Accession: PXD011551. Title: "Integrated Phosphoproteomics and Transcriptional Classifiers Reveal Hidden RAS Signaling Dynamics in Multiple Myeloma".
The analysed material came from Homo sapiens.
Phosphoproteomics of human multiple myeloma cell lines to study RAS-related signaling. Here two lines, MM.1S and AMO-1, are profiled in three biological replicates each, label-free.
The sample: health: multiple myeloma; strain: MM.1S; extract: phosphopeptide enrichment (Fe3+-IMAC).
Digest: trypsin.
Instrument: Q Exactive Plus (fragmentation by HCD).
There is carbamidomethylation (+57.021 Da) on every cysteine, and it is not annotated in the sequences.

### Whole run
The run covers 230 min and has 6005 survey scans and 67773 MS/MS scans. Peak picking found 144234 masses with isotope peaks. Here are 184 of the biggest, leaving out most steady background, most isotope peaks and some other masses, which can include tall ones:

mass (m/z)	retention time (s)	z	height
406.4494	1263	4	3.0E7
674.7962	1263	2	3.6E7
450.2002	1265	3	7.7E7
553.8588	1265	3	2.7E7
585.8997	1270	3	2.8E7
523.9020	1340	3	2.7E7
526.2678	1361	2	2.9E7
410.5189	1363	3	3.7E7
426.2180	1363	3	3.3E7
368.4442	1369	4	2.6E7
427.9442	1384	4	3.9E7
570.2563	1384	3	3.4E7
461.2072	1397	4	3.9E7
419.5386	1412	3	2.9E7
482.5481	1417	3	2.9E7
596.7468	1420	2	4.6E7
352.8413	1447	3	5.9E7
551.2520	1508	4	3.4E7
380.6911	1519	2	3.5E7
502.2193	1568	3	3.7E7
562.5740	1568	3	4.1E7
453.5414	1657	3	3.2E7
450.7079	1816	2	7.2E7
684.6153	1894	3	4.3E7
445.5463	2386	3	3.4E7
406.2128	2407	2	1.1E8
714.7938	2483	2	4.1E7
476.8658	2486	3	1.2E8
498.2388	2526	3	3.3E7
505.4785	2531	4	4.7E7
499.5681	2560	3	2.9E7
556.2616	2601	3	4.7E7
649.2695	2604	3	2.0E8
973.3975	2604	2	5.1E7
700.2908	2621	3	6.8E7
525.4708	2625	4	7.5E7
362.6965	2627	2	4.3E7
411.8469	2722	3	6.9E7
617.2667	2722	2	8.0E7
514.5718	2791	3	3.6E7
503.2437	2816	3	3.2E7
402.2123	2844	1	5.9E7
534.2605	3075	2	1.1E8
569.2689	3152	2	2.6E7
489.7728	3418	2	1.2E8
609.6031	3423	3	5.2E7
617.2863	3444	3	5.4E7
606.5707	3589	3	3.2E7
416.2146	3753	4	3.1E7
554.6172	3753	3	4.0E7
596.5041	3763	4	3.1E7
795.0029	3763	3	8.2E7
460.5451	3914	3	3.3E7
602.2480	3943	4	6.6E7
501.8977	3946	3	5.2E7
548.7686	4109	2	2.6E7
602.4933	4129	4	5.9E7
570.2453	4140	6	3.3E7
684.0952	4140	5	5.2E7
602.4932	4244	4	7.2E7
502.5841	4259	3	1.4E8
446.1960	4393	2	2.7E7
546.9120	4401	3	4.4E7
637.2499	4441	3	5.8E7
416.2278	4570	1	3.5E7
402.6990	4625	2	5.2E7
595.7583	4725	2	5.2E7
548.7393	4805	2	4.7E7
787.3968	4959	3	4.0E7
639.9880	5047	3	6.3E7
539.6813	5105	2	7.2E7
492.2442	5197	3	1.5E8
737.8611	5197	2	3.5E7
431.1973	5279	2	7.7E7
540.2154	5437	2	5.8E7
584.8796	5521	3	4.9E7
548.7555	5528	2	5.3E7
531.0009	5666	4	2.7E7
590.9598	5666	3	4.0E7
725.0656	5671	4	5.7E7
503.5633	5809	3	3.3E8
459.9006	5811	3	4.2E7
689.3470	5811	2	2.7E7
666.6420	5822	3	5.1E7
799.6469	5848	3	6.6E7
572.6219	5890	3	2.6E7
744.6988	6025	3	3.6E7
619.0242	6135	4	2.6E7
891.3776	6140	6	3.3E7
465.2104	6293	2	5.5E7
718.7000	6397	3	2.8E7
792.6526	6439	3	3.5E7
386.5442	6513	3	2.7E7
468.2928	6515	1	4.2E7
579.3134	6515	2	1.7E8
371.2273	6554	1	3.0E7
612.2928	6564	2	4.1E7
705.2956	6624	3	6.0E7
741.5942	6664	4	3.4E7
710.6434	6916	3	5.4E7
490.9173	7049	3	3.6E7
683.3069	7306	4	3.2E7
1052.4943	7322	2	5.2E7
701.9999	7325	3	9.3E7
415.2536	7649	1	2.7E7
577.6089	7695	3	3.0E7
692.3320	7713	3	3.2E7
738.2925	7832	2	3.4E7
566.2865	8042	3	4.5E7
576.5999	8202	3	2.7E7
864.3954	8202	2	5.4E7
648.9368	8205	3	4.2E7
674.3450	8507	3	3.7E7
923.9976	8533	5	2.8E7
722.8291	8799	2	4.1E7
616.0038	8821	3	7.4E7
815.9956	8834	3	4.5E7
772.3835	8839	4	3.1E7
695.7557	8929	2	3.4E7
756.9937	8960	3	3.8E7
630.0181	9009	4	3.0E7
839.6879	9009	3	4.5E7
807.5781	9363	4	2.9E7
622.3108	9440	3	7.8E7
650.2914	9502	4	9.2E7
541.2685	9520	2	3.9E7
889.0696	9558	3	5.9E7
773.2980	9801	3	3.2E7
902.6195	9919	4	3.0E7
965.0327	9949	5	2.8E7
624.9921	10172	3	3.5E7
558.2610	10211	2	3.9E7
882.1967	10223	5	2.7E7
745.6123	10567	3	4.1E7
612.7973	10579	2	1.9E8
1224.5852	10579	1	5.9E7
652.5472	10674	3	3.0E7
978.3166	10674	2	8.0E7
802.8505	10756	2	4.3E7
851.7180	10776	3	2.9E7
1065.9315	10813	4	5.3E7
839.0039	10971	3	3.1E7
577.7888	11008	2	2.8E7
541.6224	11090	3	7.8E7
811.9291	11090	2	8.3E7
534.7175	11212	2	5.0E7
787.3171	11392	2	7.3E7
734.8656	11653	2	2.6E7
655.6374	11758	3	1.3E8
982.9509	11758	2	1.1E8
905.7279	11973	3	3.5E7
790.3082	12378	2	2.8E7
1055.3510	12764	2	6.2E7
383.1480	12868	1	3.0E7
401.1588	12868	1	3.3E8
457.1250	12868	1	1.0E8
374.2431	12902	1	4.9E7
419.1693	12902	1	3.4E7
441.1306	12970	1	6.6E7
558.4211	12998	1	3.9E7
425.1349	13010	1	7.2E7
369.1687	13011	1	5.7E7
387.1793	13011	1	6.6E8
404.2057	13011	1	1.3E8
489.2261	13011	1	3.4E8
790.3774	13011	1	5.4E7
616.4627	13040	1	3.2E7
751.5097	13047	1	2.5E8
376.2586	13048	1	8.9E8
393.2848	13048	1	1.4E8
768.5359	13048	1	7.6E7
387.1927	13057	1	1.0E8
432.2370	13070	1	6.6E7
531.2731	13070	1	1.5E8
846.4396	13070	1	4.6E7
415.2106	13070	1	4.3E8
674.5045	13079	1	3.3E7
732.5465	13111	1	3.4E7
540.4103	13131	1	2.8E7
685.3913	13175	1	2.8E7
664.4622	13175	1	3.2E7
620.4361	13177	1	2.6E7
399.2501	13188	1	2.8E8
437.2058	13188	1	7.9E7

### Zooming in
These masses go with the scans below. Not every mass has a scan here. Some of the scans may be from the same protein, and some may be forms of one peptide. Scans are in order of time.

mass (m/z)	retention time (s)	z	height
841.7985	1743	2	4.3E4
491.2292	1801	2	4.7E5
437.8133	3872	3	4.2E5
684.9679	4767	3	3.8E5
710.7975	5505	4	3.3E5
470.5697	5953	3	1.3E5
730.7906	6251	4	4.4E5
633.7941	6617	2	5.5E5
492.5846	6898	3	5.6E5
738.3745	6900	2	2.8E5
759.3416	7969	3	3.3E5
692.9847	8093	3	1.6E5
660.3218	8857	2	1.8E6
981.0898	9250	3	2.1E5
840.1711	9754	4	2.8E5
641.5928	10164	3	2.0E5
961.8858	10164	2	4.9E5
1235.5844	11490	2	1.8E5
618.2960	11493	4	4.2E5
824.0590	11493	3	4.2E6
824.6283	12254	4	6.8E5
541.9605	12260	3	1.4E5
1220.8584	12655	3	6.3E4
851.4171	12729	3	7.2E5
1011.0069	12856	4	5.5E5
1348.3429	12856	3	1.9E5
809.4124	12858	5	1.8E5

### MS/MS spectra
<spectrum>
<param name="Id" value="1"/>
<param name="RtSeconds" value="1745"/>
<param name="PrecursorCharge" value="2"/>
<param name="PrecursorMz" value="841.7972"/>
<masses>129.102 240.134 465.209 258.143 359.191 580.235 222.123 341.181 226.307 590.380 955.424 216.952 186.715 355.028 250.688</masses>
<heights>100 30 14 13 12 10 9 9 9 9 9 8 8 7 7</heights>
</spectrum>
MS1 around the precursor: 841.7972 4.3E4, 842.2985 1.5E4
Proposed peptide: EKTMSS[Phospho]DDEDCSAK
Assignment confidence: low
Also possible: EKTMS[Phospho]SDDEDCSAK (low)
Localization is not certain.
Protein: Integrator complex subunit 10 (INTS10, Q9NVR2)
Peak identities, taking the likeliest candidate: {"129.10": "y1-H2O", "240.13": "b2-H2O", "258.14": "b2", "341.18": "b3-H2O", "359.19": "b3", "465.21": "y4", "580.24": "y5"}

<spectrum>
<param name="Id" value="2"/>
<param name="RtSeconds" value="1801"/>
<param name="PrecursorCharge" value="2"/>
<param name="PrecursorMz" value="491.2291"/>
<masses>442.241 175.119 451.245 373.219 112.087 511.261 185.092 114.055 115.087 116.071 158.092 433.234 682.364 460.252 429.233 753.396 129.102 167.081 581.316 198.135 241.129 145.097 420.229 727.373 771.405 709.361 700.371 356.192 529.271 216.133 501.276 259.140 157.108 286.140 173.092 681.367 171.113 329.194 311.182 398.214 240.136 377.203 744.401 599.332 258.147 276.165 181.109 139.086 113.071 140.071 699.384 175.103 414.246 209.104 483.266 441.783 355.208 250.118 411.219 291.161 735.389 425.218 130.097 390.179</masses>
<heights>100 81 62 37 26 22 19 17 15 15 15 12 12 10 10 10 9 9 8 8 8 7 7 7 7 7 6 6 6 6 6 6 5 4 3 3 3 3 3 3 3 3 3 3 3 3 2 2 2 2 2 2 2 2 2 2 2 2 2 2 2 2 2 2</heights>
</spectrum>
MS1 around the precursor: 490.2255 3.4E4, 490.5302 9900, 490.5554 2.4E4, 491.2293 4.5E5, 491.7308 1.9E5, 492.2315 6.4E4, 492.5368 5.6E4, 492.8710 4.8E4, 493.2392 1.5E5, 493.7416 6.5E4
Proposed peptide: [Acetyl]-AATRS[Phospho]PTR
Assignment confidence: medium
Also possible: [Acetyl]-AAT[Phospho]RSPTR (very low)
Localization is not certain.
Protein: Inactive ubiquitin thioesterase OTULINL (OTULINL, Q9NUU6)
Peak identities, taking the likeliest candidate: {"112.09": "immonium R-NH3", "114.06": "b1", "145.10": "int(AT-CO)", "157.11": "y1-H2O", "158.09": "y1-NH3", "167.08": "b2-H2O", "173.09": "int(AT)", "175.12": "y1", "185.09": "b2", "258.15": "a3", "259.14": "y2-NH3", "276.17": "y2", "286.14": "b3", "311.18": "int(ATR-H2O)", "329.19": "int(ATR)", "355.21": "y3-H2O", "356.19": "y3-NH3", "373.22": "y3", "390.18": "y6-H2O(2+)", "414.25": "a4", "425.22": "b4-NH3", "442.24": "b4", "511.26": "b5-H3PO4", "699.38": "y6-H3PO4", "709.36": "b7-H3PO4"}

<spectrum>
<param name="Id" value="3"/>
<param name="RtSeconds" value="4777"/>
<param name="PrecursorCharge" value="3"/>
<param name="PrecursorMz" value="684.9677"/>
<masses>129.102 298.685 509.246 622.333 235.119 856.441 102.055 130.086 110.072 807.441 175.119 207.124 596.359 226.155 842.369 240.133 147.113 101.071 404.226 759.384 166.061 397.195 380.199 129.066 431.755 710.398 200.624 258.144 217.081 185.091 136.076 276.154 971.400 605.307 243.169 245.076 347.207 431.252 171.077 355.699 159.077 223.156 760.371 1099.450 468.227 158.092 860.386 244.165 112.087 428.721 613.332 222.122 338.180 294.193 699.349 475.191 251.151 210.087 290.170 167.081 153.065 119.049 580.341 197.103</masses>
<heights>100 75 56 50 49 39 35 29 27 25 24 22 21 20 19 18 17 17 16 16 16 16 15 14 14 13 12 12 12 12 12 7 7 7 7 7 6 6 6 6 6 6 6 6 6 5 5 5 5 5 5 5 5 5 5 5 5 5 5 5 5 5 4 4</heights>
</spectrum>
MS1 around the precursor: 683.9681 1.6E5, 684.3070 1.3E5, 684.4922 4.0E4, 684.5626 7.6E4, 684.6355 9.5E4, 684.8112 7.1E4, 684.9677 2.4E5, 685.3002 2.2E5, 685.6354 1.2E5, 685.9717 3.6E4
Proposed peptide: GRNS[Phospho]ATSADEQPHIGNYR
Assignment confidence: medium
Also possible: GRNSATS[Phospho]ADEQPHIGNYR (very low); GRNSAT[Phospho]SADEQPHIGNYR (very low)
Localization is not certain.
Protein: Serine/threonine-protein kinase MARK2 (MARK2, Q7KZI7)
Peak identities, taking the likeliest candidate: {"101.07": "immonium Q", "102.06": "immonium E", "110.07": "immonium H", "112.09": "immonium R-NH3", "136.08": "immonium Y", "158.09": "y1-NH3", "175.12": "y1", "197.10": "b2-NH3", "338.18": "y2", "380.20": "y6(2+)", "397.20": "b4-H3PO4", "428.72": "y7(2+)", "468.23": "b5-H3PO4", "509.25": "y4", "605.31": "y5-NH3", "622.33": "y5", "759.38": "y6", "842.37": "b9-H3PO4", "856.44": "y7", "971.40": "b10-H3PO4"}

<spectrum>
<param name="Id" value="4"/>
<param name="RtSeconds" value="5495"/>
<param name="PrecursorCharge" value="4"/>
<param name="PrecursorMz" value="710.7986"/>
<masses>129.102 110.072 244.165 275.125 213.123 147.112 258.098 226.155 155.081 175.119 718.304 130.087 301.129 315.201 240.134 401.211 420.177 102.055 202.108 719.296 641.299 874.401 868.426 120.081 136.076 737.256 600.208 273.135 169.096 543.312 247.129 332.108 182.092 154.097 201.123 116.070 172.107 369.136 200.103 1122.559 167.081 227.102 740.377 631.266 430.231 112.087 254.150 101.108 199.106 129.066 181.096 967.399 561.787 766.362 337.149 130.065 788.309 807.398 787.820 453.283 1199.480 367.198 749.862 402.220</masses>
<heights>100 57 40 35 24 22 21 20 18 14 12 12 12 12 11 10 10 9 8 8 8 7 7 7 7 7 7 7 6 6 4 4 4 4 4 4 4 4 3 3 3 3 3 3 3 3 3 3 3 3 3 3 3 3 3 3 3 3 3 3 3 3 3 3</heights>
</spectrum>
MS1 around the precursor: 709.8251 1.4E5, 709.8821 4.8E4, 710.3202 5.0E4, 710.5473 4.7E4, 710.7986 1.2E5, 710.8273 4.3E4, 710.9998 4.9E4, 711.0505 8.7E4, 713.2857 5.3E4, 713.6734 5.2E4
Proposed peptide: HHY[Phospho]DSDEKSETREN[Deamidated]GVTDDLDAPK as its M+1 isotope
Assignment confidence: medium
Also possible: HHYDS[Phospho]DEKSETRENGVTDDLDAPK as its M+2 isotope (very low)
Protein: ATP-dependent RNA helicase DDX50 (DDX50, Q9BQ39), if the peptide is right
Peak identities, taking the likeliest candidate: {"101.11": "immonium K", "102.06": "immonium E", "110.07": "immonium H", "112.09": "immonium R-NH3", "129.10": "y1-H2O", "130.09": "y1-NH3", "136.08": "immonium Y", "147.11": "y1", "226.16": "y2-H2O", "244.17": "y2", "247.13": "a2", "275.13": "b2", "315.20": "y3", "332.11": "int(SDE)", "430.23": "y4", "543.31": "y5", "766.36": "y14(2+)"}

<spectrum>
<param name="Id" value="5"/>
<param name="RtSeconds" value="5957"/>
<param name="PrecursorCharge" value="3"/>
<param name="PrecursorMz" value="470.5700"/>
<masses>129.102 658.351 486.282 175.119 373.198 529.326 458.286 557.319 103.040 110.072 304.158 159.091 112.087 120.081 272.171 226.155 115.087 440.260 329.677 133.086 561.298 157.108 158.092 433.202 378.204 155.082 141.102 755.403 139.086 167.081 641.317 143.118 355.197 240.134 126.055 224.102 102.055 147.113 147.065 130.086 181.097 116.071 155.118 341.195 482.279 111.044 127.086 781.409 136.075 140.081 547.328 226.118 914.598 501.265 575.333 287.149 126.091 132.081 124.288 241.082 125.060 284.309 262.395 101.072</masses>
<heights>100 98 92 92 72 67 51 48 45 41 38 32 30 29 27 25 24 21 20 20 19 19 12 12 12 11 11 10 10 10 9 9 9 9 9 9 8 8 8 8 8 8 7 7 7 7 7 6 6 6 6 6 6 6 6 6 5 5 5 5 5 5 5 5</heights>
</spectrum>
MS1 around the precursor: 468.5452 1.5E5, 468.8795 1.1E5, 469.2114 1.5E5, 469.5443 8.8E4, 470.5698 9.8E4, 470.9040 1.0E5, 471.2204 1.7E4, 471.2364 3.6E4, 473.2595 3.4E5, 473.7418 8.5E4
Proposed peptide: RFS[Phospho]LAPPKEER
Assignment confidence: high
Protein: Protein Daple (CCDC88C, Q9P219)
Peak identities: {"102.06": "immonium E", "112.09": "immonium R-NH3", "120.08": "immonium F", "157.11": "y1-H2O", "158.09": "y1-NH3", "175.12": "y1", "226.16": "int(PK)", "287.15": "b2-NH3", "304.16": "y2", "329.68": "y5(2+)", "355.20": "int(PKE)", "373.20": "b3-H3PO4", "378.20": "y6(2+)", "433.20": "y3", "440.26": "b8-H3PO4(2+)", "486.28": "b4-H3PO4", "557.32": "b5-H3PO4", "561.30": "y4", "641.32": "y5-NH3", "658.35": "y5", "755.40": "y6"}

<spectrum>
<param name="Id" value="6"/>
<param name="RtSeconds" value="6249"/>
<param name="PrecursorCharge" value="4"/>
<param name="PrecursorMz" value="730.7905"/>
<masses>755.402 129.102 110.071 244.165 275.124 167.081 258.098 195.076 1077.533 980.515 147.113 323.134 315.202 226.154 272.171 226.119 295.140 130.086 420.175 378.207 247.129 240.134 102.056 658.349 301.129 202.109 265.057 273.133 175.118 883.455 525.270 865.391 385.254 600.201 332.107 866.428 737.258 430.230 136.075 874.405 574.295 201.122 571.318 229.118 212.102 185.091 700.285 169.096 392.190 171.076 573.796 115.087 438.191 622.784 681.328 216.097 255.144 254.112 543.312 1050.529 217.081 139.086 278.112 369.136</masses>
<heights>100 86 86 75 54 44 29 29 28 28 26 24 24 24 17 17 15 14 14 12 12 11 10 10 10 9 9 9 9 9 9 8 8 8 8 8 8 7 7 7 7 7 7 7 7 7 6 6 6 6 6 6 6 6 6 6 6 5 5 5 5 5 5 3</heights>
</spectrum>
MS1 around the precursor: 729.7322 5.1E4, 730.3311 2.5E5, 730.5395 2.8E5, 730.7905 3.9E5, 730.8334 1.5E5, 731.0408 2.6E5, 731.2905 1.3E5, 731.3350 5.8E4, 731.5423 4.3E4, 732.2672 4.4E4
Proposed peptide: HHYDSDEKS[Phospho]ET[Phospho]REN[Deamidated]GVTDDLDAPK as its M+1 isotope
Assignment confidence: medium
Protein: ATP-dependent RNA helicase DDX50 (DDX50, Q9BQ39), if the peptide is right
Peak identities: {"102.06": "immonium E", "110.07": "immonium H", "129.10": "y1-H2O", "130.09": "y1-NH3", "136.08": "immonium Y", "147.11": "y1", "226.15": "y2-H2O", "244.17": "y2", "247.13": "a2", "275.12": "b2", "315.20": "y3", "332.11": "int(SDE)", "369.14": "b6-H2O(2+)", "420.18": "b3-H2O", "430.23": "y4", "438.19": "b3", "543.31": "y5", "737.26": "b6-H2O"}

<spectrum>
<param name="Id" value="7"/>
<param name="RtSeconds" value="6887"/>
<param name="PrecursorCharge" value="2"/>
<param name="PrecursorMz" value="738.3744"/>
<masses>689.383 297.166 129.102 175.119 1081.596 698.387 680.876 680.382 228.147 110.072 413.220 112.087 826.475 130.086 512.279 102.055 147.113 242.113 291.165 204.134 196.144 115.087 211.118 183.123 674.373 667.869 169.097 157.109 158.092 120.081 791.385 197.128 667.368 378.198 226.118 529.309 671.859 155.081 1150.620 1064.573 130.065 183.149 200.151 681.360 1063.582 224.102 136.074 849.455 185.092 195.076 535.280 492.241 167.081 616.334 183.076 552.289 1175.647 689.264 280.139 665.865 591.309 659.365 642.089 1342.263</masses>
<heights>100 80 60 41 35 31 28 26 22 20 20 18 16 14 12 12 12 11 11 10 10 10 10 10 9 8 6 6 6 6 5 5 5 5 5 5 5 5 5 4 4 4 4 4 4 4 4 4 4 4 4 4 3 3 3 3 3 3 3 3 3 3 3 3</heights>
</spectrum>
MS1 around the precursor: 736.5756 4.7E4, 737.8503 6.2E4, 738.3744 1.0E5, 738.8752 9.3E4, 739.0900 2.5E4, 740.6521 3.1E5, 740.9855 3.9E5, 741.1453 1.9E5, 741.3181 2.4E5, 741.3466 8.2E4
Proposed peptide: RAS[Phospho]PGTPLSPGSLR
Assignment confidence: fairly high
Protein: Solute carrier organic anion transporter family member 4A1 (SLCO4A1, Q96BD0)
Peak identities: {"112.09": "immonium R-NH3", "155.08": "int(PG)", "157.11": "y1-H2O", "158.09": "y1-NH3", "167.08": "int(SP-H2O)", "175.12": "y1", "185.09": "int(SP)", "200.15": "a2", "211.12": "b2-NH3", "224.10": "int(SPG-H2O)", "228.15": "b2", "242.11": "int(SPG)", "297.17": "b3-H3PO4", "512.28": "y5-NH3", "529.31": "y5", "552.29": "b6-H3PO4", "616.33": "y6", "689.38": "p-H3PO4(2+)", "826.48": "y8", "849.46": "b9-H3PO4", "1063.58": "y11-H2O", "1064.57": "y11-NH3", "1081.60": "y11", "1150.62": "y12-H3PO4"}

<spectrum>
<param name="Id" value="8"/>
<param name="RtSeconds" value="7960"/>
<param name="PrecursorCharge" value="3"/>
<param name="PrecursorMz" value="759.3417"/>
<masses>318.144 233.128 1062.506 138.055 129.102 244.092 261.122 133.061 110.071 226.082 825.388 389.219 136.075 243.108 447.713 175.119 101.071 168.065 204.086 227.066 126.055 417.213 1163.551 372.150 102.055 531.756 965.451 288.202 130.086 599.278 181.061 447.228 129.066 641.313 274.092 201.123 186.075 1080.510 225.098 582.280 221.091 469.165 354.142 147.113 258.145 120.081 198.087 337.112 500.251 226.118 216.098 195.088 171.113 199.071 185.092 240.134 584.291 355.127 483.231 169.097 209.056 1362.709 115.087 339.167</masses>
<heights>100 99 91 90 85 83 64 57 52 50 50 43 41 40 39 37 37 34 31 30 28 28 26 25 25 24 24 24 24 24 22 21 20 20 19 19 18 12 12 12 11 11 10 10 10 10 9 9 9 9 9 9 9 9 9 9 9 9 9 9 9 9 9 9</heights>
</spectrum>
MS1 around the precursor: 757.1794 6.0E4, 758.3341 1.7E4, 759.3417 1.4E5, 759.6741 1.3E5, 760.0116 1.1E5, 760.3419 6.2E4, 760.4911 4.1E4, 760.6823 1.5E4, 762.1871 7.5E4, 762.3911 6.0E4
Proposed peptide: DQQNLPYGVTPAS[Phospho]PSGHSQGR
Assignment confidence: high
Protein: Serine/threonine-protein kinase MARK2 (MARK2, Q7KZI7)
Peak identities: {"101.07": "immonium Q", "110.07": "immonium H", "136.08": "immonium Y", "175.12": "y1", "216.10": "a2", "226.08": "b2-H2O", "227.07": "b2-NH3", "240.13": "int(GVT-H2O)", "244.09": "b2", "258.15": "int(GVT)", "318.14": "int(PYG)", "354.14": "b3-H2O", "355.13": "b3-NH3", "372.15": "b3", "417.21": "int(PYGV)", "447.23": "y4", "447.71": "y9-H3PO4(2+)", "469.17": "b4-NH3", "483.23": "y10-H3PO4(2+)", "531.76": "y11-H3PO4(2+)", "582.28": "y12-H3PO4(2+)", "584.29": "y5", "599.28": "b5", "641.31": "y6", "825.39": "y8", "965.45": "y10-H3PO4", "1062.51": "y11-H3PO4", "1163.55": "y12-H3PO4"}

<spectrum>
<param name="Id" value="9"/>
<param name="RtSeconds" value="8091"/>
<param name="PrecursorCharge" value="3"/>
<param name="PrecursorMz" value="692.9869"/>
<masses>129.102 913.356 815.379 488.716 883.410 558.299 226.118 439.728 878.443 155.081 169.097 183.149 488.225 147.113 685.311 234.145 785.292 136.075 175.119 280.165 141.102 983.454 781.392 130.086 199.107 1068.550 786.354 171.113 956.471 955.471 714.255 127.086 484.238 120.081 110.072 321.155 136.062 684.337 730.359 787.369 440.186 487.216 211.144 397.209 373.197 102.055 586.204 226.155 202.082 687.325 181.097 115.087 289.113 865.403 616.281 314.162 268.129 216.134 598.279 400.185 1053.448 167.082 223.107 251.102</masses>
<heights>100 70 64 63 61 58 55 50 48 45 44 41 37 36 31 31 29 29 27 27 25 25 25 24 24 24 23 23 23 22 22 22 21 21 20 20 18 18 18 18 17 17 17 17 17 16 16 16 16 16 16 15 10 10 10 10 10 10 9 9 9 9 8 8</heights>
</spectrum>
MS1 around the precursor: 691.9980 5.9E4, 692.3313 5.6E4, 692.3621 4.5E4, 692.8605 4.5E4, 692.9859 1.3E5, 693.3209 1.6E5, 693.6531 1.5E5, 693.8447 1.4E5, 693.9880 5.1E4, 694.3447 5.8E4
Proposed peptide: RFS[Phospho]DQAAGPAIPTSNSYSK
Assignment confidence: high
Protein: Serine/threonine-protein kinase MARK2 (MARK2, Q7KZI7)
Peak identities: {"120.08": "immonium F", "129.10": "y1-H2O", "130.09": "y1-NH3", "136.08": "immonium Y", "147.11": "y1", "199.11": "y3(2+)", "216.13": "y2-H2O", "226.12": "int(AGP)", "234.15": "y2", "289.11": "int(SNS)", "373.20": "b3-H3PO4", "397.21": "y3", "484.24": "y4", "487.22": "int(PTSNS)", "488.23": "b4-H3PO4", "586.20": "b4", "598.28": "y5", "616.28": "b5-H3PO4", "685.31": "y6", "687.33": "b6-H3PO4", "714.26": "b5", "785.29": "b6", "786.35": "y7", "815.38": "b8-H3PO4", "865.40": "y8-H2O", "883.41": "y8", "913.36": "b8", "983.45": "b10-H3PO4"}

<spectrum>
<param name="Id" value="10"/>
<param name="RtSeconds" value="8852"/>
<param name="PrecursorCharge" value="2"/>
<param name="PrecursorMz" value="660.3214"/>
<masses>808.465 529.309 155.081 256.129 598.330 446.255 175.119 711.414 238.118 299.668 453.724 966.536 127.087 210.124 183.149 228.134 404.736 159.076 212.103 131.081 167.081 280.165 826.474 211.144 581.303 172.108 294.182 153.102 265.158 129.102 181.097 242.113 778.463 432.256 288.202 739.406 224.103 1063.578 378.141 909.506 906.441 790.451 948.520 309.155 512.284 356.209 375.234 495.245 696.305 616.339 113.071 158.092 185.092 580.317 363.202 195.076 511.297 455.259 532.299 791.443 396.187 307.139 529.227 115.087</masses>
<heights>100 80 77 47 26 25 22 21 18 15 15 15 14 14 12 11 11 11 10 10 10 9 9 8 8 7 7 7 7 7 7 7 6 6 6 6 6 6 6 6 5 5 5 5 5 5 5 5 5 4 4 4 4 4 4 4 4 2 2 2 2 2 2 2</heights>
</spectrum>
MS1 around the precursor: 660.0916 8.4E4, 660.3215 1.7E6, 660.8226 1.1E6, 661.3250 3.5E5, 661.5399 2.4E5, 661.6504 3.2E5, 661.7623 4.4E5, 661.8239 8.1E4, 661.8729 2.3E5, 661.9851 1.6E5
Proposed peptide: ASPGTPLS[Phospho]PGSLR
Assignment confidence: high
Protein: Solute carrier organic anion transporter family member 4A1 (SLCO4A1, Q96BD0)
Peak identities: {"127.09": "int(PG-CO)", "131.08": "a2", "155.08": "int(PG)", "158.09": "y1-NH3", "159.08": "b2", "167.08": "int(SP-H2O)", "175.12": "y1", "183.15": "int(PL-CO)", "185.09": "int(SP)", "211.14": "int(PL)", "224.10": "int(SPG-H2O)", "228.13": "a3", "238.12": "b3-H2O", "242.11": "int(SPG)", "256.13": "b3", "288.20": "y2", "299.67": "y6-H3PO4(2+)", "356.21": "y7-H3PO4(2+)", "375.23": "y3", "378.14": "int(PLS[Phospho])", "396.19": "b5-H2O", "404.74": "y8-H3PO4(2+)", "432.26": "y4", "453.72": "y8(2+)", "455.26": "y9-H3PO4(2+)", "495.25": "y9-H2O(2+)", "511.30": "y5-H2O", "512.28": "y5-NH3", "529.31": "y5", "532.30": "y11-H3PO4(2+)", "598.33": "y6-H3PO4", "696.31": "y6", "711.41": "y7-H3PO4", "808.47": "y8-H3PO4", "906.44": "y8", "909.51": "y9-H3PO4", "966.54": "y10-H3PO4", "1063.58": "y11-H3PO4"}

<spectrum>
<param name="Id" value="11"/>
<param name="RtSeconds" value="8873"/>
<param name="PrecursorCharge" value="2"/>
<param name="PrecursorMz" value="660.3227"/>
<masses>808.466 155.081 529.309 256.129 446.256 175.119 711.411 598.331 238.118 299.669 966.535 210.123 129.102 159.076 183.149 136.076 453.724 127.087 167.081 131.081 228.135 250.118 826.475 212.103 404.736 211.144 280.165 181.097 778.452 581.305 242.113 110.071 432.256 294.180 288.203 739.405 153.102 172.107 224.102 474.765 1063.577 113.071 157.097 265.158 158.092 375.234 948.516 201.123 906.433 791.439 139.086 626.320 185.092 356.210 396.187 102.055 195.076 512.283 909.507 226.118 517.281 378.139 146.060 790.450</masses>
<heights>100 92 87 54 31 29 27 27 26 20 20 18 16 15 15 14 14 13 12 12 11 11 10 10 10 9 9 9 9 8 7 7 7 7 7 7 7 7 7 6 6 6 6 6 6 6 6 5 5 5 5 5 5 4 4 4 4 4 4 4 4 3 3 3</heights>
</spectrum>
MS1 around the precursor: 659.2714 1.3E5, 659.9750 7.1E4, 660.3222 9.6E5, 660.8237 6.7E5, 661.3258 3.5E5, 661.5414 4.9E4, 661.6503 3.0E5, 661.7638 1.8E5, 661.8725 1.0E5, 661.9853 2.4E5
The same precursor as scan 10 and at about the same time. Recurring here: that scan's b2, b3, y1, y2, y3, y4, y5 and y8(2+).
Proposed peptide: ASPGTPLS[Phospho]PGSLR
Assignment confidence: high
Protein: Solute carrier organic anion transporter family member 4A1 (SLCO4A1, Q96BD0)
Peak identities: {"127.09": "int(PG-CO)", "131.08": "a2", "155.08": "int(PG)", "157.10": "int(SP-CO)", "158.09": "y1-NH3", "159.08": "b2", "167.08": "int(SP-H2O)", "175.12": "y1", "183.15": "int(PL-CO)", "185.09": "int(SP)", "201.12": "int(SL)", "211.14": "int(PL)", "224.10": "int(SPG-H2O)", "228.14": "a3", "238.12": "b3-H2O", "242.11": "int(SPG)", "256.13": "b3", "288.20": "y2", "299.67": "y6-H3PO4(2+)", "356.21": "y7-H3PO4(2+)", "375.23": "y3", "378.14": "int(PLS[Phospho])", "396.19": "b5-H2O", "404.74": "y8-H3PO4(2+)", "432.26": "y4", "453.72": "y8(2+)", "512.28": "y5-NH3", "529.31": "y5", "598.33": "y6-H3PO4", "711.41": "y7-H3PO4", "808.47": "y8-H3PO4", "909.51": "y9-H3PO4", "966.54": "y10-H3PO4"}

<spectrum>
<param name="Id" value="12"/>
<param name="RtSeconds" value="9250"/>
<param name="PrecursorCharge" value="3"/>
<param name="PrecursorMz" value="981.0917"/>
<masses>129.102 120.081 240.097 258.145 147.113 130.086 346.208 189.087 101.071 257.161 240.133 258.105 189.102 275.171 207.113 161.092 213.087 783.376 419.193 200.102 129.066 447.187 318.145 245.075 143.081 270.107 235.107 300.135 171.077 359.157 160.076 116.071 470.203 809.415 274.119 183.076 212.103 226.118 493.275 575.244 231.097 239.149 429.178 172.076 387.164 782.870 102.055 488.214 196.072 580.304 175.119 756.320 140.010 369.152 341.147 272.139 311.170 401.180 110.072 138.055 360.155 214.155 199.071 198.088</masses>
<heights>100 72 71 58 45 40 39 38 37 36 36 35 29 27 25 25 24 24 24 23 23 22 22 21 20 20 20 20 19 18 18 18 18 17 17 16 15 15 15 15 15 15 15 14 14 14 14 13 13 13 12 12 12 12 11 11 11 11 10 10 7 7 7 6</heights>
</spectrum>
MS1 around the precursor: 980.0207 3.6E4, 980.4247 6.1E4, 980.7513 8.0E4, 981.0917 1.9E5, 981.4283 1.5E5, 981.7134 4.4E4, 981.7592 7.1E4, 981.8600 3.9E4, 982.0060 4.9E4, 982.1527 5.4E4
Proposed peptide: TSSFTEQLDEGT[Phospho]PNRESGDTQSFAQK as its M+1 isotope
Assignment confidence: low
Also possible: TSS[Phospho]FTEQLDEGTPNRESGDTQSFAQK as its M+1 isotope (very low); TSSFT[Phospho]EQLDEGTPNRESGDTQSFAQK as its M+1 isotope (very low)
Localization is not certain.
Protein: Golgin subfamily A member 4 (GOLGA4, Q13439), if the peptide is right
Peak identities, taking the likeliest candidate: {"101.07": "immonium Q", "102.06": "immonium E", "120.08": "immonium F", "129.10": "y1-H2O", "130.09": "y1-NH3", "147.11": "y1", "161.09": "a2", "171.08": "b2-H2O", "189.09": "b2", "257.16": "y2-H2O", "258.11": "b3-H2O", "258.15": "y2-NH3", "275.17": "y2", "341.15": "int(TEQ-H2O)", "346.21": "y3", "359.16": "int(TEQ)", "493.28": "y4", "580.30": "y5", "782.87": "y14(2+)", "783.38": "y14(2+)+i", "809.42": "y7"}

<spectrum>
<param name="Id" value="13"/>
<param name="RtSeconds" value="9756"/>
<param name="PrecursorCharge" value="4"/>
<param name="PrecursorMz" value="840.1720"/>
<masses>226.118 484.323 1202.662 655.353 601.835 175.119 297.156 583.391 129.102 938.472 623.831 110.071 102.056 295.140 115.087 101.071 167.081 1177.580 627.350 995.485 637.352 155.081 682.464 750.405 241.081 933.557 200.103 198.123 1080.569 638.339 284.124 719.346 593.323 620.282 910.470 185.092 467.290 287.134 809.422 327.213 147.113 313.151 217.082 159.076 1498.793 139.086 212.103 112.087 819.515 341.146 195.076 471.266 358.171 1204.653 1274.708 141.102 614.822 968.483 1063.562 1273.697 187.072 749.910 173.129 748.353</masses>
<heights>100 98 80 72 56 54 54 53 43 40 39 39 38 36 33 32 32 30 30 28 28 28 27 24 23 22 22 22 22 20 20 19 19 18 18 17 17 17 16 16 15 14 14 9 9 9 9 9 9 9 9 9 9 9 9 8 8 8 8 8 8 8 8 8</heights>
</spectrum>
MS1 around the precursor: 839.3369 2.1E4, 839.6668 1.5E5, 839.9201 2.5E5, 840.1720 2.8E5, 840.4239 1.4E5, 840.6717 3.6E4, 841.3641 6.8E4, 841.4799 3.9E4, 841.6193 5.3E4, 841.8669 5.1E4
Proposed peptide: RVASGPSPGEGIS[Phospho]PQSAQAPQAPGDNHVVPVLR as its M+2 isotope
Assignment confidence: fairly high
Also possible: RVASGPSPGEGISPQS[Phospho]AQAPQAPGDNHVVPVLR as its M+2 isotope (very low)
Localization is not certain.
Protein: Major vault protein (MVP, Q14764)
Peak identities, taking the likeliest candidate: {"101.07": "immonium Q", "102.06": "immonium E", "110.07": "immonium H", "112.09": "immonium R-NH3", "155.08": "int(GP)", "159.08": "int(AS)", "167.08": "int(PS-H2O)", "175.12": "y1", "185.09": "int(PS)", "187.07": "int(GE)", "198.12": "int(PQ-CO)", "200.10": "int(AQ)", "226.12": "int(PQ)", "284.12": "int(PGE)", "287.13": "int(QSA)", "295.14": "int(PQS-H2O)", "297.16": "int(QAP)", "313.15": "int(PQS)", "327.21": "b3", "341.15": "int(PGEG)", "358.17": "int(SAQA)", "467.29": "y8(2+)", "471.27": "b5", "484.32": "y4", "583.39": "y5", "593.32": "y11-NH3(2+)", "601.84": "y11(2+)", "620.28": "int(PGDNHV)", "637.35": "y12(2+)", "655.35": "b7", "682.46": "y6", "749.91": "y14(2+)", "750.41": "y14(2+)+i", "809.42": "b9", "819.52": "y7", "910.47": "a10", "933.56": "y8", "938.47": "b10", "995.49": "b11", "1177.58": "b13-H3PO4", "1202.66": "y11", "1273.70": "y12", "1274.71": "y12+i", "1498.79": "y14"}

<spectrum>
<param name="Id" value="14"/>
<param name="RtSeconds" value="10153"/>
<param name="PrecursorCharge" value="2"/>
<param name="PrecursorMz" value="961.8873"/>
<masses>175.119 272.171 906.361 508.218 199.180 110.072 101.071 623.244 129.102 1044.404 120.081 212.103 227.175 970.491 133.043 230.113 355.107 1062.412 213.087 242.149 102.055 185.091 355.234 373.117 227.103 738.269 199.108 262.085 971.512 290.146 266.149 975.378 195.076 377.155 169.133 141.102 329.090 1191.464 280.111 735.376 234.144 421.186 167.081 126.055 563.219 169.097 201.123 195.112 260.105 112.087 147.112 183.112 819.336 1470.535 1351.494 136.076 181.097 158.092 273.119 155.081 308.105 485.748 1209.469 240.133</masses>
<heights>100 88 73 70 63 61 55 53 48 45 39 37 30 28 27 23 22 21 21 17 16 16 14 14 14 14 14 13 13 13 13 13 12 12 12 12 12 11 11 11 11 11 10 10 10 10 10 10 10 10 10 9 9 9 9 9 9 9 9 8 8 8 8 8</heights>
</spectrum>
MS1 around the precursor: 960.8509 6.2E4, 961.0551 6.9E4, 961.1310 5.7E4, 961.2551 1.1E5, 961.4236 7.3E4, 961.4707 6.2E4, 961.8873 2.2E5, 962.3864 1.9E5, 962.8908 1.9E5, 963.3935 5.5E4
Proposed peptide: LLQTCFSS[Phospho]PADDSMDR
Assignment confidence: fairly high
Protein: Hsp70-binding protein 1 (HSPBP1, Q9NZL4)
Peak identities: {"101.07": "immonium Q", "112.09": "immonium R-NH3", "120.08": "immonium F", "133.04": "immonium C(cam)", "158.09": "y1-NH3", "175.12": "y1", "199.18": "a2", "227.18": "b2", "273.12": "y2-NH3", "290.15": "y2", "355.23": "b3", "421.19": "y3", "508.22": "y4", "623.24": "y5", "738.27": "y6", "906.36": "y8", "975.38": "y9-H3PO4", "1062.41": "y10-H3PO4"}

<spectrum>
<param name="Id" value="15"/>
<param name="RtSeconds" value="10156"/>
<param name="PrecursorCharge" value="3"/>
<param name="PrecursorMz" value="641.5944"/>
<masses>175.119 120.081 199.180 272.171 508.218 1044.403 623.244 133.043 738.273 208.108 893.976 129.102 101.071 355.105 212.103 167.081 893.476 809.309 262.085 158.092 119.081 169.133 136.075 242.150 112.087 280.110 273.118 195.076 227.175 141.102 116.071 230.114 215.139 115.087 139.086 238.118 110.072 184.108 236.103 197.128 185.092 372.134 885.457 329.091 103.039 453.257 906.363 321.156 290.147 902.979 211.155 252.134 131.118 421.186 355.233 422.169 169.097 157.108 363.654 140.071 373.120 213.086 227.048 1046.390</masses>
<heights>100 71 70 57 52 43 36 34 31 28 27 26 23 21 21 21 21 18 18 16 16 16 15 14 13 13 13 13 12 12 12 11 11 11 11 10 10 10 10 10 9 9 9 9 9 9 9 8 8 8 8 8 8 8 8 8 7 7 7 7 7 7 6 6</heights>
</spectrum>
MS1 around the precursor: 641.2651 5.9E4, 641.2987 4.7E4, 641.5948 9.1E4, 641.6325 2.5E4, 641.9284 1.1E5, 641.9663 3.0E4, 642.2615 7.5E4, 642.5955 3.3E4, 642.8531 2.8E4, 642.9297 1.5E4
Same neutral mass as scan 14, in a different charge state and at about the same time. Shared peaks include scan 14's b3, y1, y2, y3, y4, y5, y6 and y8.
Proposed peptide: LLQTCFSS[Phospho]PADDSMDR
Assignment confidence: low
Also possible: LLQTCFS[Phospho]SPADDSMDR (very low); LLQT[Phospho]CFSSPADDSMDR (very low)
Localization is not certain.
Protein: Hsp70-binding protein 1 (HSPBP1, Q9NZL4)
Peak identities, taking the likeliest candidate: {"101.07": "immonium Q", "112.09": "immonium R-NH3", "120.08": "immonium F", "133.04": "immonium C(cam)", "157.11": "y1-H2O", "158.09": "y1-NH3", "175.12": "y1", "199.18": "a2", "227.18": "b2", "273.12": "y2-NH3", "290.15": "y2", "355.23": "b3", "421.19": "y3", "508.22": "y4", "623.24": "y5", "738.27": "y6", "809.31": "y7", "906.36": "y8"}

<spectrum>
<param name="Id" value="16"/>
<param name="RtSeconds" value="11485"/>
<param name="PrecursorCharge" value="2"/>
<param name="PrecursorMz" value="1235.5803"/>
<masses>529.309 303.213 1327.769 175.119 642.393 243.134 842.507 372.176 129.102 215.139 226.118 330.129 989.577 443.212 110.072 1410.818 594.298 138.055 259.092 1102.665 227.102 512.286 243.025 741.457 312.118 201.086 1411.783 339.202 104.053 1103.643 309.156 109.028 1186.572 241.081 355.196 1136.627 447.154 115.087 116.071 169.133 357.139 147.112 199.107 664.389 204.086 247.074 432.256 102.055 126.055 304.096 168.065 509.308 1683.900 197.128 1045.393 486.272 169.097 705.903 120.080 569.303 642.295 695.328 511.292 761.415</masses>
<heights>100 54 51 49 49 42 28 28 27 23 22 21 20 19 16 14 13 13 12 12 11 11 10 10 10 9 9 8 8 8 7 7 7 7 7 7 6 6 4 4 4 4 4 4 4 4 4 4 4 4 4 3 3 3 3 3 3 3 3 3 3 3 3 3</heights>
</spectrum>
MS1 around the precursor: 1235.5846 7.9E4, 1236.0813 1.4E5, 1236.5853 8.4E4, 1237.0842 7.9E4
Proposed peptide: IEEAMDGSET[Phospho]PQLFTVLPEKR
Assignment confidence: high
Protein: Splicing factor 3B subunit 2 (SF3B2, Q13435)
Peak identities: {"102.06": "immonium E", "104.05": "immonium M", "120.08": "immonium F", "175.12": "y1", "199.11": "int(PE-CO)", "201.09": "int(EA)", "215.14": "a2", "226.12": "int(PQ)", "227.10": "int(PE)", "241.08": "int(EE-H2O)", "243.13": "b2", "247.07": "int(MD)", "259.09": "int(EE)", "303.21": "y2", "304.10": "int(MDG)", "312.12": "int(EEA-H2O)", "330.13": "int(EEA)", "339.20": "int(PQL)", "355.20": "int(PEK)", "372.18": "b3", "432.26": "y3", "443.21": "b4", "447.15": "int(EAMD)", "486.27": "int(PQLF)", "512.29": "y4-NH3", "529.31": "y4", "642.39": "y5", "664.39": "y11(2+)", "705.90": "y12-H3PO4(2+)", "741.46": "y6", "842.51": "y7", "989.58": "y8", "1102.67": "y9", "1327.77": "y11", "1410.82": "y12-H3PO4", "1683.90": "y15-H3PO4"}

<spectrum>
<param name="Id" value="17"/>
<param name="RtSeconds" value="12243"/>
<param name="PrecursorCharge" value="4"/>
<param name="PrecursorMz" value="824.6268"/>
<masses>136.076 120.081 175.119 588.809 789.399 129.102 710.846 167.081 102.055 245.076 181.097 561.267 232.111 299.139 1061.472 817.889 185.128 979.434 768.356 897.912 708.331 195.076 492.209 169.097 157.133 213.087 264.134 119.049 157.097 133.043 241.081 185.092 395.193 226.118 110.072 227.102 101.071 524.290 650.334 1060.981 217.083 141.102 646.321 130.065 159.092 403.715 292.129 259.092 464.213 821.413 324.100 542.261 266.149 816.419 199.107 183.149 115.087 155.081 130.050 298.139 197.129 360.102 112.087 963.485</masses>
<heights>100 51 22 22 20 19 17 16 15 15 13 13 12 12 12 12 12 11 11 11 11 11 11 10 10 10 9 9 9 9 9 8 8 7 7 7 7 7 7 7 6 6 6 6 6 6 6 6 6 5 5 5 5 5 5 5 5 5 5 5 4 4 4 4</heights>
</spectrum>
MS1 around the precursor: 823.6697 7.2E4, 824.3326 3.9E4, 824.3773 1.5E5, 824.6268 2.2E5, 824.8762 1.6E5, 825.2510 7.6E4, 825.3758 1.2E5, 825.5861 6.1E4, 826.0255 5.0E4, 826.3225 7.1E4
Proposed peptide: ALAPS[Phospho]PPAEFIYYCVDEDELQPYTNRR as its M+1 isotope
Assignment confidence: high
Protein: Methyl-CpG-binding domain protein 1 (MBD1, Q9UIS9)
Peak identities: {"101.07": "immonium Q", "102.06": "immonium E", "112.09": "immonium R-NH3", "120.08": "immonium F", "133.04": "immonium C(cam)", "136.08": "immonium Y", "141.10": "int(AP-CO)", "157.13": "a2", "169.10": "int(AP)", "175.12": "y1", "185.13": "b2", "217.08": "int(DE-CO)", "226.12": "int(QP)", "245.08": "int(DE)", "266.15": "int(PPA)", "298.14": "int(PAE)", "324.10": "int(YC)", "360.10": "int(DED)", "395.19": "int(PPAE)", "403.72": "y6(2+)", "524.29": "y8(2+)", "542.26": "int(PPAEF)", "588.81": "y9(2+)", "646.32": "y10(2+)", "710.85": "y11(2+)", "768.36": "y12(2+)", "789.40": "y6-NH3", "816.42": "b9-H3PO4", "817.89": "y13(2+)", "897.91": "y14(2+)", "963.49": "b10-H3PO4", "979.43": "y15(2+)", "1060.98": "y16(2+)", "1061.47": "b10"}

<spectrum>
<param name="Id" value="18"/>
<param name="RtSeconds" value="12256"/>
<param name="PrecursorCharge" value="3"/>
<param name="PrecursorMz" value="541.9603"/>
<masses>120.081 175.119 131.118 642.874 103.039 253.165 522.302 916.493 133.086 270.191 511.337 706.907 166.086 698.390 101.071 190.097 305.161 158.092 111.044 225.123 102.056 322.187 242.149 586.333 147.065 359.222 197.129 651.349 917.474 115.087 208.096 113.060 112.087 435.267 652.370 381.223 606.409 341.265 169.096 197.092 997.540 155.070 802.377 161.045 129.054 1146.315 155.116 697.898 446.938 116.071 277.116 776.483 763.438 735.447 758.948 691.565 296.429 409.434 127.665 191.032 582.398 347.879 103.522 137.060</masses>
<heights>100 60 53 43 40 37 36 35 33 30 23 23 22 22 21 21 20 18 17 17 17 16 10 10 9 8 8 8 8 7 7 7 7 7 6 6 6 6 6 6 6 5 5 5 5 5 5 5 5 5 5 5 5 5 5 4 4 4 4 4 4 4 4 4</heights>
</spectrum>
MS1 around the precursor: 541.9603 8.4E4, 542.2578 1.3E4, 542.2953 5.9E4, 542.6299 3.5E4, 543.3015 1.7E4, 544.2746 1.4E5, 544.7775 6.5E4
Proposed peptide: LQLRVPS[Phospho]VESLFR
Assignment confidence: high
Protein: Golgin subfamily A member 4 (GOLGA4, Q13439)
Peak identities: {"101.07": "immonium Q", "102.06": "immonium E", "112.09": "immonium R-NH3", "120.08": "immonium F", "158.09": "y1-NH3", "175.12": "y1", "197.13": "int(VP)", "225.12": "b2-NH3", "242.15": "b2", "270.19": "int(LR)", "305.16": "y2-NH3", "322.19": "y2", "435.27": "y3", "511.34": "b4", "522.30": "y4", "586.33": "y10-H3PO4(2+)", "642.87": "y11-H3PO4(2+)", "651.35": "y5", "706.91": "y12-H3PO4(2+)", "776.48": "b7-H3PO4", "916.49": "y8-H3PO4"}

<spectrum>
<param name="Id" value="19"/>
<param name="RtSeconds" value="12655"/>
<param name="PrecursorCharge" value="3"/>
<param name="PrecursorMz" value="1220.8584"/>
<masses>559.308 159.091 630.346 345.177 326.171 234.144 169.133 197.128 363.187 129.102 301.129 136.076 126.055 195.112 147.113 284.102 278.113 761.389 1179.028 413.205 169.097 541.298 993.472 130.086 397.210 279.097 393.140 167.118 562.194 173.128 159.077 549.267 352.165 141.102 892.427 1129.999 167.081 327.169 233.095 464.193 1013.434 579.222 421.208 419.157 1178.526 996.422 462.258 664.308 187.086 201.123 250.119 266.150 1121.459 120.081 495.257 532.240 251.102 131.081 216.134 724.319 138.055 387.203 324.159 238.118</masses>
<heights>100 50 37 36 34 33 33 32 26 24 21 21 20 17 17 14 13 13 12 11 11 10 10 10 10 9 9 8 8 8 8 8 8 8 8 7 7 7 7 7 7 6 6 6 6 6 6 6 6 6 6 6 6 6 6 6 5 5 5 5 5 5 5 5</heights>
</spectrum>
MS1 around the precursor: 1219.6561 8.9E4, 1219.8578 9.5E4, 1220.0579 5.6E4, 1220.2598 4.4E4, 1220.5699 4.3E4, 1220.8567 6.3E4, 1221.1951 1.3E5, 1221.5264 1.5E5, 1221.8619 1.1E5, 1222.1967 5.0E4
Proposed peptide: SLWNYDYAPPPPPEQCLS[Phospho]DDEITMMAPVESK
Assignment confidence: fairly high
Protein: Transcription initiation factor TFIID subunit 1 (TAF1, P21675)
Peak identities: {"129.10": "y1-H2O", "130.09": "y1-NH3", "136.08": "immonium Y", "141.10": "int(AP-CO)", "147.11": "y1", "159.09": "immonium W", "167.12": "int(PP-CO)", "169.10": "int(AP)", "169.13": "int(PV-CO)", "173.13": "a2", "195.11": "int(PP)", "197.13": "int(PV)", "201.12": "b2", "216.13": "y2-H2O", "233.10": "int(TM)", "234.14": "y2", "250.12": "int(NY-CO)", "251.10": "int(YD-CO)", "266.15": "int(APP)", "278.11": "int(NY)", "279.10": "int(YD)", "301.13": "int(WN)", "326.17": "int(PVE)", "345.18": "y3-H2O", "363.19": "y3", "387.20": "b3", "393.14": "int(NYD)", "397.21": "int(APVE)", "413.21": "int(PVES)", "421.21": "int(PPPE)", "462.26": "y4", "464.19": "int(WNY)", "541.30": "y5-H2O", "549.27": "int(PPPEQ)", "559.31": "y5", "579.22": "int(WNYD)", "630.35": "y6", "664.31": "b5", "724.32": "y13-H2O(2+)", "761.39": "y7", "892.43": "y8", "993.47": "y9", "1013.43": "b8", "1121.46": "y19-H2O(2+)", "1130.00": "y20-H3PO4(2+)", "1178.53": "y21-H3PO4(2+)", "1179.03": "y21-H3PO4(2+)+i"}

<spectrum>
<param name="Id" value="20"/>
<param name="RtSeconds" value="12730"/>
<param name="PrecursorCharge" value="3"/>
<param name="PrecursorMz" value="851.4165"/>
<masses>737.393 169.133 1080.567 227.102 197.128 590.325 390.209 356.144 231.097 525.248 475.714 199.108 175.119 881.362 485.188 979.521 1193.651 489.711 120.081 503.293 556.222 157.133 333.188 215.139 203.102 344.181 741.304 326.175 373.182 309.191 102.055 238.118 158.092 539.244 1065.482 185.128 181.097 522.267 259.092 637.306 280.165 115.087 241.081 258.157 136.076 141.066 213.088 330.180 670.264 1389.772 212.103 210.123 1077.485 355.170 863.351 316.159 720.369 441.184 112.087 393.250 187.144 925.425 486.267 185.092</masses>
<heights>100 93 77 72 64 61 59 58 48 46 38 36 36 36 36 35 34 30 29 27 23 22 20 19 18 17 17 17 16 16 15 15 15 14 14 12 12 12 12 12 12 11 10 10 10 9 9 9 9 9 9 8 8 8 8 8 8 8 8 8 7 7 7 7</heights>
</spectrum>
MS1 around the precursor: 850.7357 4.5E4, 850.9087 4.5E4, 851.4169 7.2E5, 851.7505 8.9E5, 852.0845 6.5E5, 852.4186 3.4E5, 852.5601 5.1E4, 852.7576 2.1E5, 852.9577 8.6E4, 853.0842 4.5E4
Proposed peptide: LAPEEEAGGAGT[Phospho]PVITEIFSLGGTR
Assignment confidence: high
Protein: Methyl-CpG-binding domain protein 1 (MBD1, Q9UIS9)
Peak identities: {"102.06": "immonium E", "112.09": "immonium R-NH3", "120.08": "immonium F", "157.13": "a2", "158.09": "y1-NH3", "175.12": "y1", "185.13": "b2", "258.16": "y2-H2O", "316.16": "y3-NH3", "333.19": "y3", "344.18": "int(ITE)", "356.14": "int(PEE)", "373.18": "y4-NH3", "390.21": "y4", "485.19": "int(PEEE)", "486.27": "y5-NH3", "503.29": "y5", "556.22": "int(PEEEA)", "590.33": "y6", "720.37": "y7-NH3", "737.39": "y7", "925.43": "b10", "979.52": "y9", "1065.48": "b12-H3PO4", "1080.57": "y10", "1193.65": "y11", "1389.77": "y13"}

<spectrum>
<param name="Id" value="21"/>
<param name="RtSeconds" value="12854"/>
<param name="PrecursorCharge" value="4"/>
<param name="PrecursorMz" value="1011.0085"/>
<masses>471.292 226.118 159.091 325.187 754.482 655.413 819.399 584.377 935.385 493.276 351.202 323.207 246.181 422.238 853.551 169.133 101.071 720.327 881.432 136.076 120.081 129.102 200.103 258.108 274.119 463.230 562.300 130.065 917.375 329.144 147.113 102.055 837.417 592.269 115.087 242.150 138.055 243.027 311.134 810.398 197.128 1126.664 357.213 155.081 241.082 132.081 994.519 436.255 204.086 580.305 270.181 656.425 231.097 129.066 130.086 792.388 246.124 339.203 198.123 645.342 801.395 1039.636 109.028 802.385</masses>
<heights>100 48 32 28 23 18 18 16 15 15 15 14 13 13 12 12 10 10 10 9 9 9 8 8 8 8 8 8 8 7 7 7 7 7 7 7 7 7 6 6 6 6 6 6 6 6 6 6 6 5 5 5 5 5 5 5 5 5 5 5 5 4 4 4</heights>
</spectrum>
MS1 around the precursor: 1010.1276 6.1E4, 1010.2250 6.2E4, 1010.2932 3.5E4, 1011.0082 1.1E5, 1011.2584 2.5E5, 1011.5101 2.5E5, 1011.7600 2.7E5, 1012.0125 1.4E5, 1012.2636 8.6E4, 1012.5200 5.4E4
Proposed peptide: EGASS[Phospho]PVQVPGPVAASTEALLQEAQCSGLSWVVALPQVK
Assignment confidence: medium
Also possible: EGAS[Phospho]SPVQVPGPVAASTEALLQEAQCSGLSWVVALPQVK (very low)
Localization is not certain.
Protein: Methyl-CpG-binding domain protein 1 (MBD1, Q9UIS9)
Peak identities, taking the likeliest candidate: {"101.07": "immonium Q", "102.06": "a1", "129.07": "int(GA)", "129.10": "y1-H2O", "130.09": "y1-NH3", "147.11": "y1", "155.08": "int(PG)", "159.09": "immonium W", "169.13": "int(PV-CO)", "197.13": "int(PV)", "198.12": "int(PQ-CO)", "200.10": "int(AQ)", "226.12": "int(PQ)", "231.10": "int(TE)", "242.15": "int(LQ)", "246.12": "int(SW-CO)", "246.18": "y2", "258.11": "b3", "270.18": "int(VVA)", "274.12": "int(SW)", "311.13": "int(QEA-H2O)", "325.19": "int(PVQ)", "329.14": "int(QEA)", "339.20": "int(LPQ)", "351.20": "int(VPGP)", "357.21": "y3-NH3", "422.24": "int(PGPVA)", "471.29": "y4", "493.28": "int(PGPVAA)", "584.38": "y5", "655.41": "y6", "754.48": "y7", "837.42": "b9-H3PO4", "853.55": "y8", "917.38": "b9-H2O", "935.39": "b9", "1039.64": "y9", "1126.66": "y10"}

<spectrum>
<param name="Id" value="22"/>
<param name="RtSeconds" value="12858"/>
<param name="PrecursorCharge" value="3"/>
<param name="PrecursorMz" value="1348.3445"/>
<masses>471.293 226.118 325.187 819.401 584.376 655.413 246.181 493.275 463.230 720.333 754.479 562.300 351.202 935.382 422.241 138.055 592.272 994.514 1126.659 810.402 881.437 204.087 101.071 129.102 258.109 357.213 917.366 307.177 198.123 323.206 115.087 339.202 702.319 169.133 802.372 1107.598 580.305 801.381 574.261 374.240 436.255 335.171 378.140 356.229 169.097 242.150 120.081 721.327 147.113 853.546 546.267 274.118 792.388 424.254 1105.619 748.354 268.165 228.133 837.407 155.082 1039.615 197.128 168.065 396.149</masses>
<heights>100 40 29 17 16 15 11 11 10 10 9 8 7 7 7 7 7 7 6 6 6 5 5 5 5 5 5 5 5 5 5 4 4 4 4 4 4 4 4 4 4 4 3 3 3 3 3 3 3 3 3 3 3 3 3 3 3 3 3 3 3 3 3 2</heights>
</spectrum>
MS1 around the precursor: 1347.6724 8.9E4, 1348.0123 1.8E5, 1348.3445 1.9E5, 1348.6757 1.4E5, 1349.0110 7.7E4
Proposed peptide: EGASS[Phospho]PVQVPGPVAASTEALLQEAQCSGLSWVVALPQVK as its M+2 isotope
Assignment confidence: medium
Also possible: EGAS[Phospho]SPVQVPGPVAASTEALLQEAQCSGLSWVVALPQVK as its M+2 isotope (very low)
Localization is not certain.
Protein: Methyl-CpG-binding domain protein 1 (MBD1, Q9UIS9)
Peak identities, taking the likeliest candidate: {"101.07": "immonium Q", "129.10": "y1-H2O", "147.11": "y1", "242.15": "int(VAA)", "246.18": "y2", "258.11": "b3", "268.17": "int(PVA)", "325.19": "int(PVQ)", "339.20": "int(LPQ)", "351.20": "int(VPGP)", "356.23": "y3-H2O", "357.21": "y3-NH3", "374.24": "y3", "422.24": "int(PGPVA)", "424.25": "int(PVQV)", "471.29": "y4", "493.28": "int(PGPVAA)", "584.38": "y5", "655.41": "y6", "754.48": "y7", "837.41": "b9-H3PO4", "853.55": "y8", "917.37": "b9-H2O", "935.38": "b9", "1126.66": "y10"}

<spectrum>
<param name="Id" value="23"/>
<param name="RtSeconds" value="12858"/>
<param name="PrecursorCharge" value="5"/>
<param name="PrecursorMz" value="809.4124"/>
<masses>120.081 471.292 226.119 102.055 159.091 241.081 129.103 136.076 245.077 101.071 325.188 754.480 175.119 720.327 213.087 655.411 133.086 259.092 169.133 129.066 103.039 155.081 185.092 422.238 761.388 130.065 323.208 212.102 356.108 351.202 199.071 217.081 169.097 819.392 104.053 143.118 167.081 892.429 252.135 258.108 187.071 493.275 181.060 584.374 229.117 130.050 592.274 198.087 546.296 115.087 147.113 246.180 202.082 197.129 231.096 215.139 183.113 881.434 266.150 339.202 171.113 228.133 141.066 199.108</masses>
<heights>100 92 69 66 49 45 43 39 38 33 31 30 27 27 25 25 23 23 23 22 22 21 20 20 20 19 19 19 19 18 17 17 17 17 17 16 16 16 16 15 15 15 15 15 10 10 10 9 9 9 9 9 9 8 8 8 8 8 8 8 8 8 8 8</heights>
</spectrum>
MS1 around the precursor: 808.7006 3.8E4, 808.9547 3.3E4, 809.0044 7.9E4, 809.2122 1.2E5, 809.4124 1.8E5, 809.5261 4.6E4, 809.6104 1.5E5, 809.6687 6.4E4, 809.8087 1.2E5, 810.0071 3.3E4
Proposed peptide: EGASS[Phospho]PVQVPGPVAASTEALLQEAQCSGLSWVVALPQVK as its M+2 isotope
Assignment confidence: low
Also possible: EGAS[Phospho]SPVQVPGPVAASTEALLQEAQCSGLSWVVALPQVK as its M+2 isotope (very low)
Localization is not certain.
Protein: Methyl-CpG-binding domain protein 1 (MBD1, Q9UIS9), if the peptide is right
Peak identities, taking the likeliest candidate: {"101.07": "immonium Q", "102.06": "a1", "129.10": "y1-H2O", "147.11": "y1", "159.09": "immonium W", "187.07": "b2", "246.18": "y2", "252.14": "int(PGP)", "258.11": "b3", "325.19": "int(PVQ)", "339.20": "int(LPQ)", "351.20": "int(VPGP)", "422.24": "int(PGPVA)", "471.29": "y4", "493.28": "int(PGPVAA)", "584.37": "y5", "655.41": "y6", "754.48": "y7"}

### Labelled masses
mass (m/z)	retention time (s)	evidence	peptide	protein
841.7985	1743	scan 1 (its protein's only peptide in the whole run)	EKTMSS[Phospho]DDEDCSAK (site uncertain)	INTS10 (rests on one peptide)
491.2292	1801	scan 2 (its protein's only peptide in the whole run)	[Acetyl]-AATRS[Phospho]PTR (site uncertain)	OTULINL (rests on one peptide)
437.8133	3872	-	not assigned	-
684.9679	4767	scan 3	GRNS[Phospho]ATSADEQPHIGNYR (site uncertain)	MARK2
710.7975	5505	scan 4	HHY[Phospho]DSDEKSETREN[Deamidated]GVTDDLDAPK as its M+1 isotope (uncertain)	DDX50, if the peptide is right
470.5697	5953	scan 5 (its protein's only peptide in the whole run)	RFS[Phospho]LAPPKEER	CCDC88C (rests on one peptide)
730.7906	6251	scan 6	HHYDSDEKS[Phospho]ET[Phospho]REN[Deamidated]GVTDDLDAPK as its M+1 isotope (uncertain)	DDX50, if the peptide is right
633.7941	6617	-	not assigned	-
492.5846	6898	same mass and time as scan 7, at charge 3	RAS[Phospho]PGTPLSPGSLR	SLCO4A1
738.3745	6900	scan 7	RAS[Phospho]PGTPLSPGSLR	SLCO4A1
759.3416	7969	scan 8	DQQNLPYGVTPAS[Phospho]PSGHSQGR	MARK2
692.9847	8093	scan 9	RFS[Phospho]DQAAGPAIPTSNSYSK	MARK2
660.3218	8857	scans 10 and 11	ASPGTPLS[Phospho]PGSLR	SLCO4A1
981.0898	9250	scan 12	TSSFTEQLDEGT[Phospho]PNRESGDTQSFAQK as its M+1 isotope (uncertain)	GOLGA4, if the peptide is right
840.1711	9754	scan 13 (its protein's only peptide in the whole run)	RVASGPSPGEGIS[Phospho]PQSAQAPQAPGDNHVVPVLR as its M+2 isotope (site uncertain)	MVP (rests on one peptide)
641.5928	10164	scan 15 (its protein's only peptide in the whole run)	LLQTCFSS[Phospho]PADDSMDR (site uncertain)	HSPBP1 (rests on one peptide)
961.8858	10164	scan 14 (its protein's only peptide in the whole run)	LLQTCFSS[Phospho]PADDSMDR	HSPBP1 (rests on one peptide)
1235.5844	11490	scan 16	IEEAMDGSET[Phospho]PQLFTVLPEKR	SF3B2
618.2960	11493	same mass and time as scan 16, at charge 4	IEEAMDGSET[Phospho]PQLFTVLPEKR	SF3B2
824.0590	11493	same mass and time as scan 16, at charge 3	IEEAMDGSET[Phospho]PQLFTVLPEKR	SF3B2
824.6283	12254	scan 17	ALAPS[Phospho]PPAEFIYYCVDEDELQPYTNRR as its M+1 isotope	MBD1
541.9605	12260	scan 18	LQLRVPS[Phospho]VESLFR	GOLGA4
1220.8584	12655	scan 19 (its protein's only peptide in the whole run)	SLWNYDYAPPPPPEQCLS[Phospho]DDEITMMAPVESK	TAF1 (rests on one peptide)
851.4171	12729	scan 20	LAPEEEAGGAGT[Phospho]PVITEIFSLGGTR	MBD1
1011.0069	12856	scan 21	EGASS[Phospho]PVQVPGPVAASTEALLQEAQCSGLSWVVALPQVK (site uncertain)	MBD1
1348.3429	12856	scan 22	EGASS[Phospho]PVQVPGPVAASTEALLQEAQCSGLSWVVALPQVK as its M+2 isotope (site uncertain)	MBD1
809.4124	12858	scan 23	EGASS[Phospho]PVQVPGPVAASTEALLQEAQCSGLSWVVALPQVK as its M+2 isotope (only a guess)	MBD1, if the peptide is right

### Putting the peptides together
- Scans 3, 8 and 9: 3 peptides of Serine/threonine-protein kinase MARK2 (MARK2, Q7KZI7). These scans cover residues 37-54, 407-425 and 607-627 of its 788 residues.
- Scans 7, 10 and 11: 2 peptides of Solute carrier organic anion transporter family member 4A1 (SLCO4A1, Q96BD0). These scans cover residues 32-45 of its 722 residues.
- Scans 17, 20, 21 and 22: 3 peptides of Methyl-CpG-binding domain protein 1 (MBD1, Q9UIS9). These scans cover residues 307-333, 461-499 and 559-583 of its 605 residues. Scan 23 may belong here too.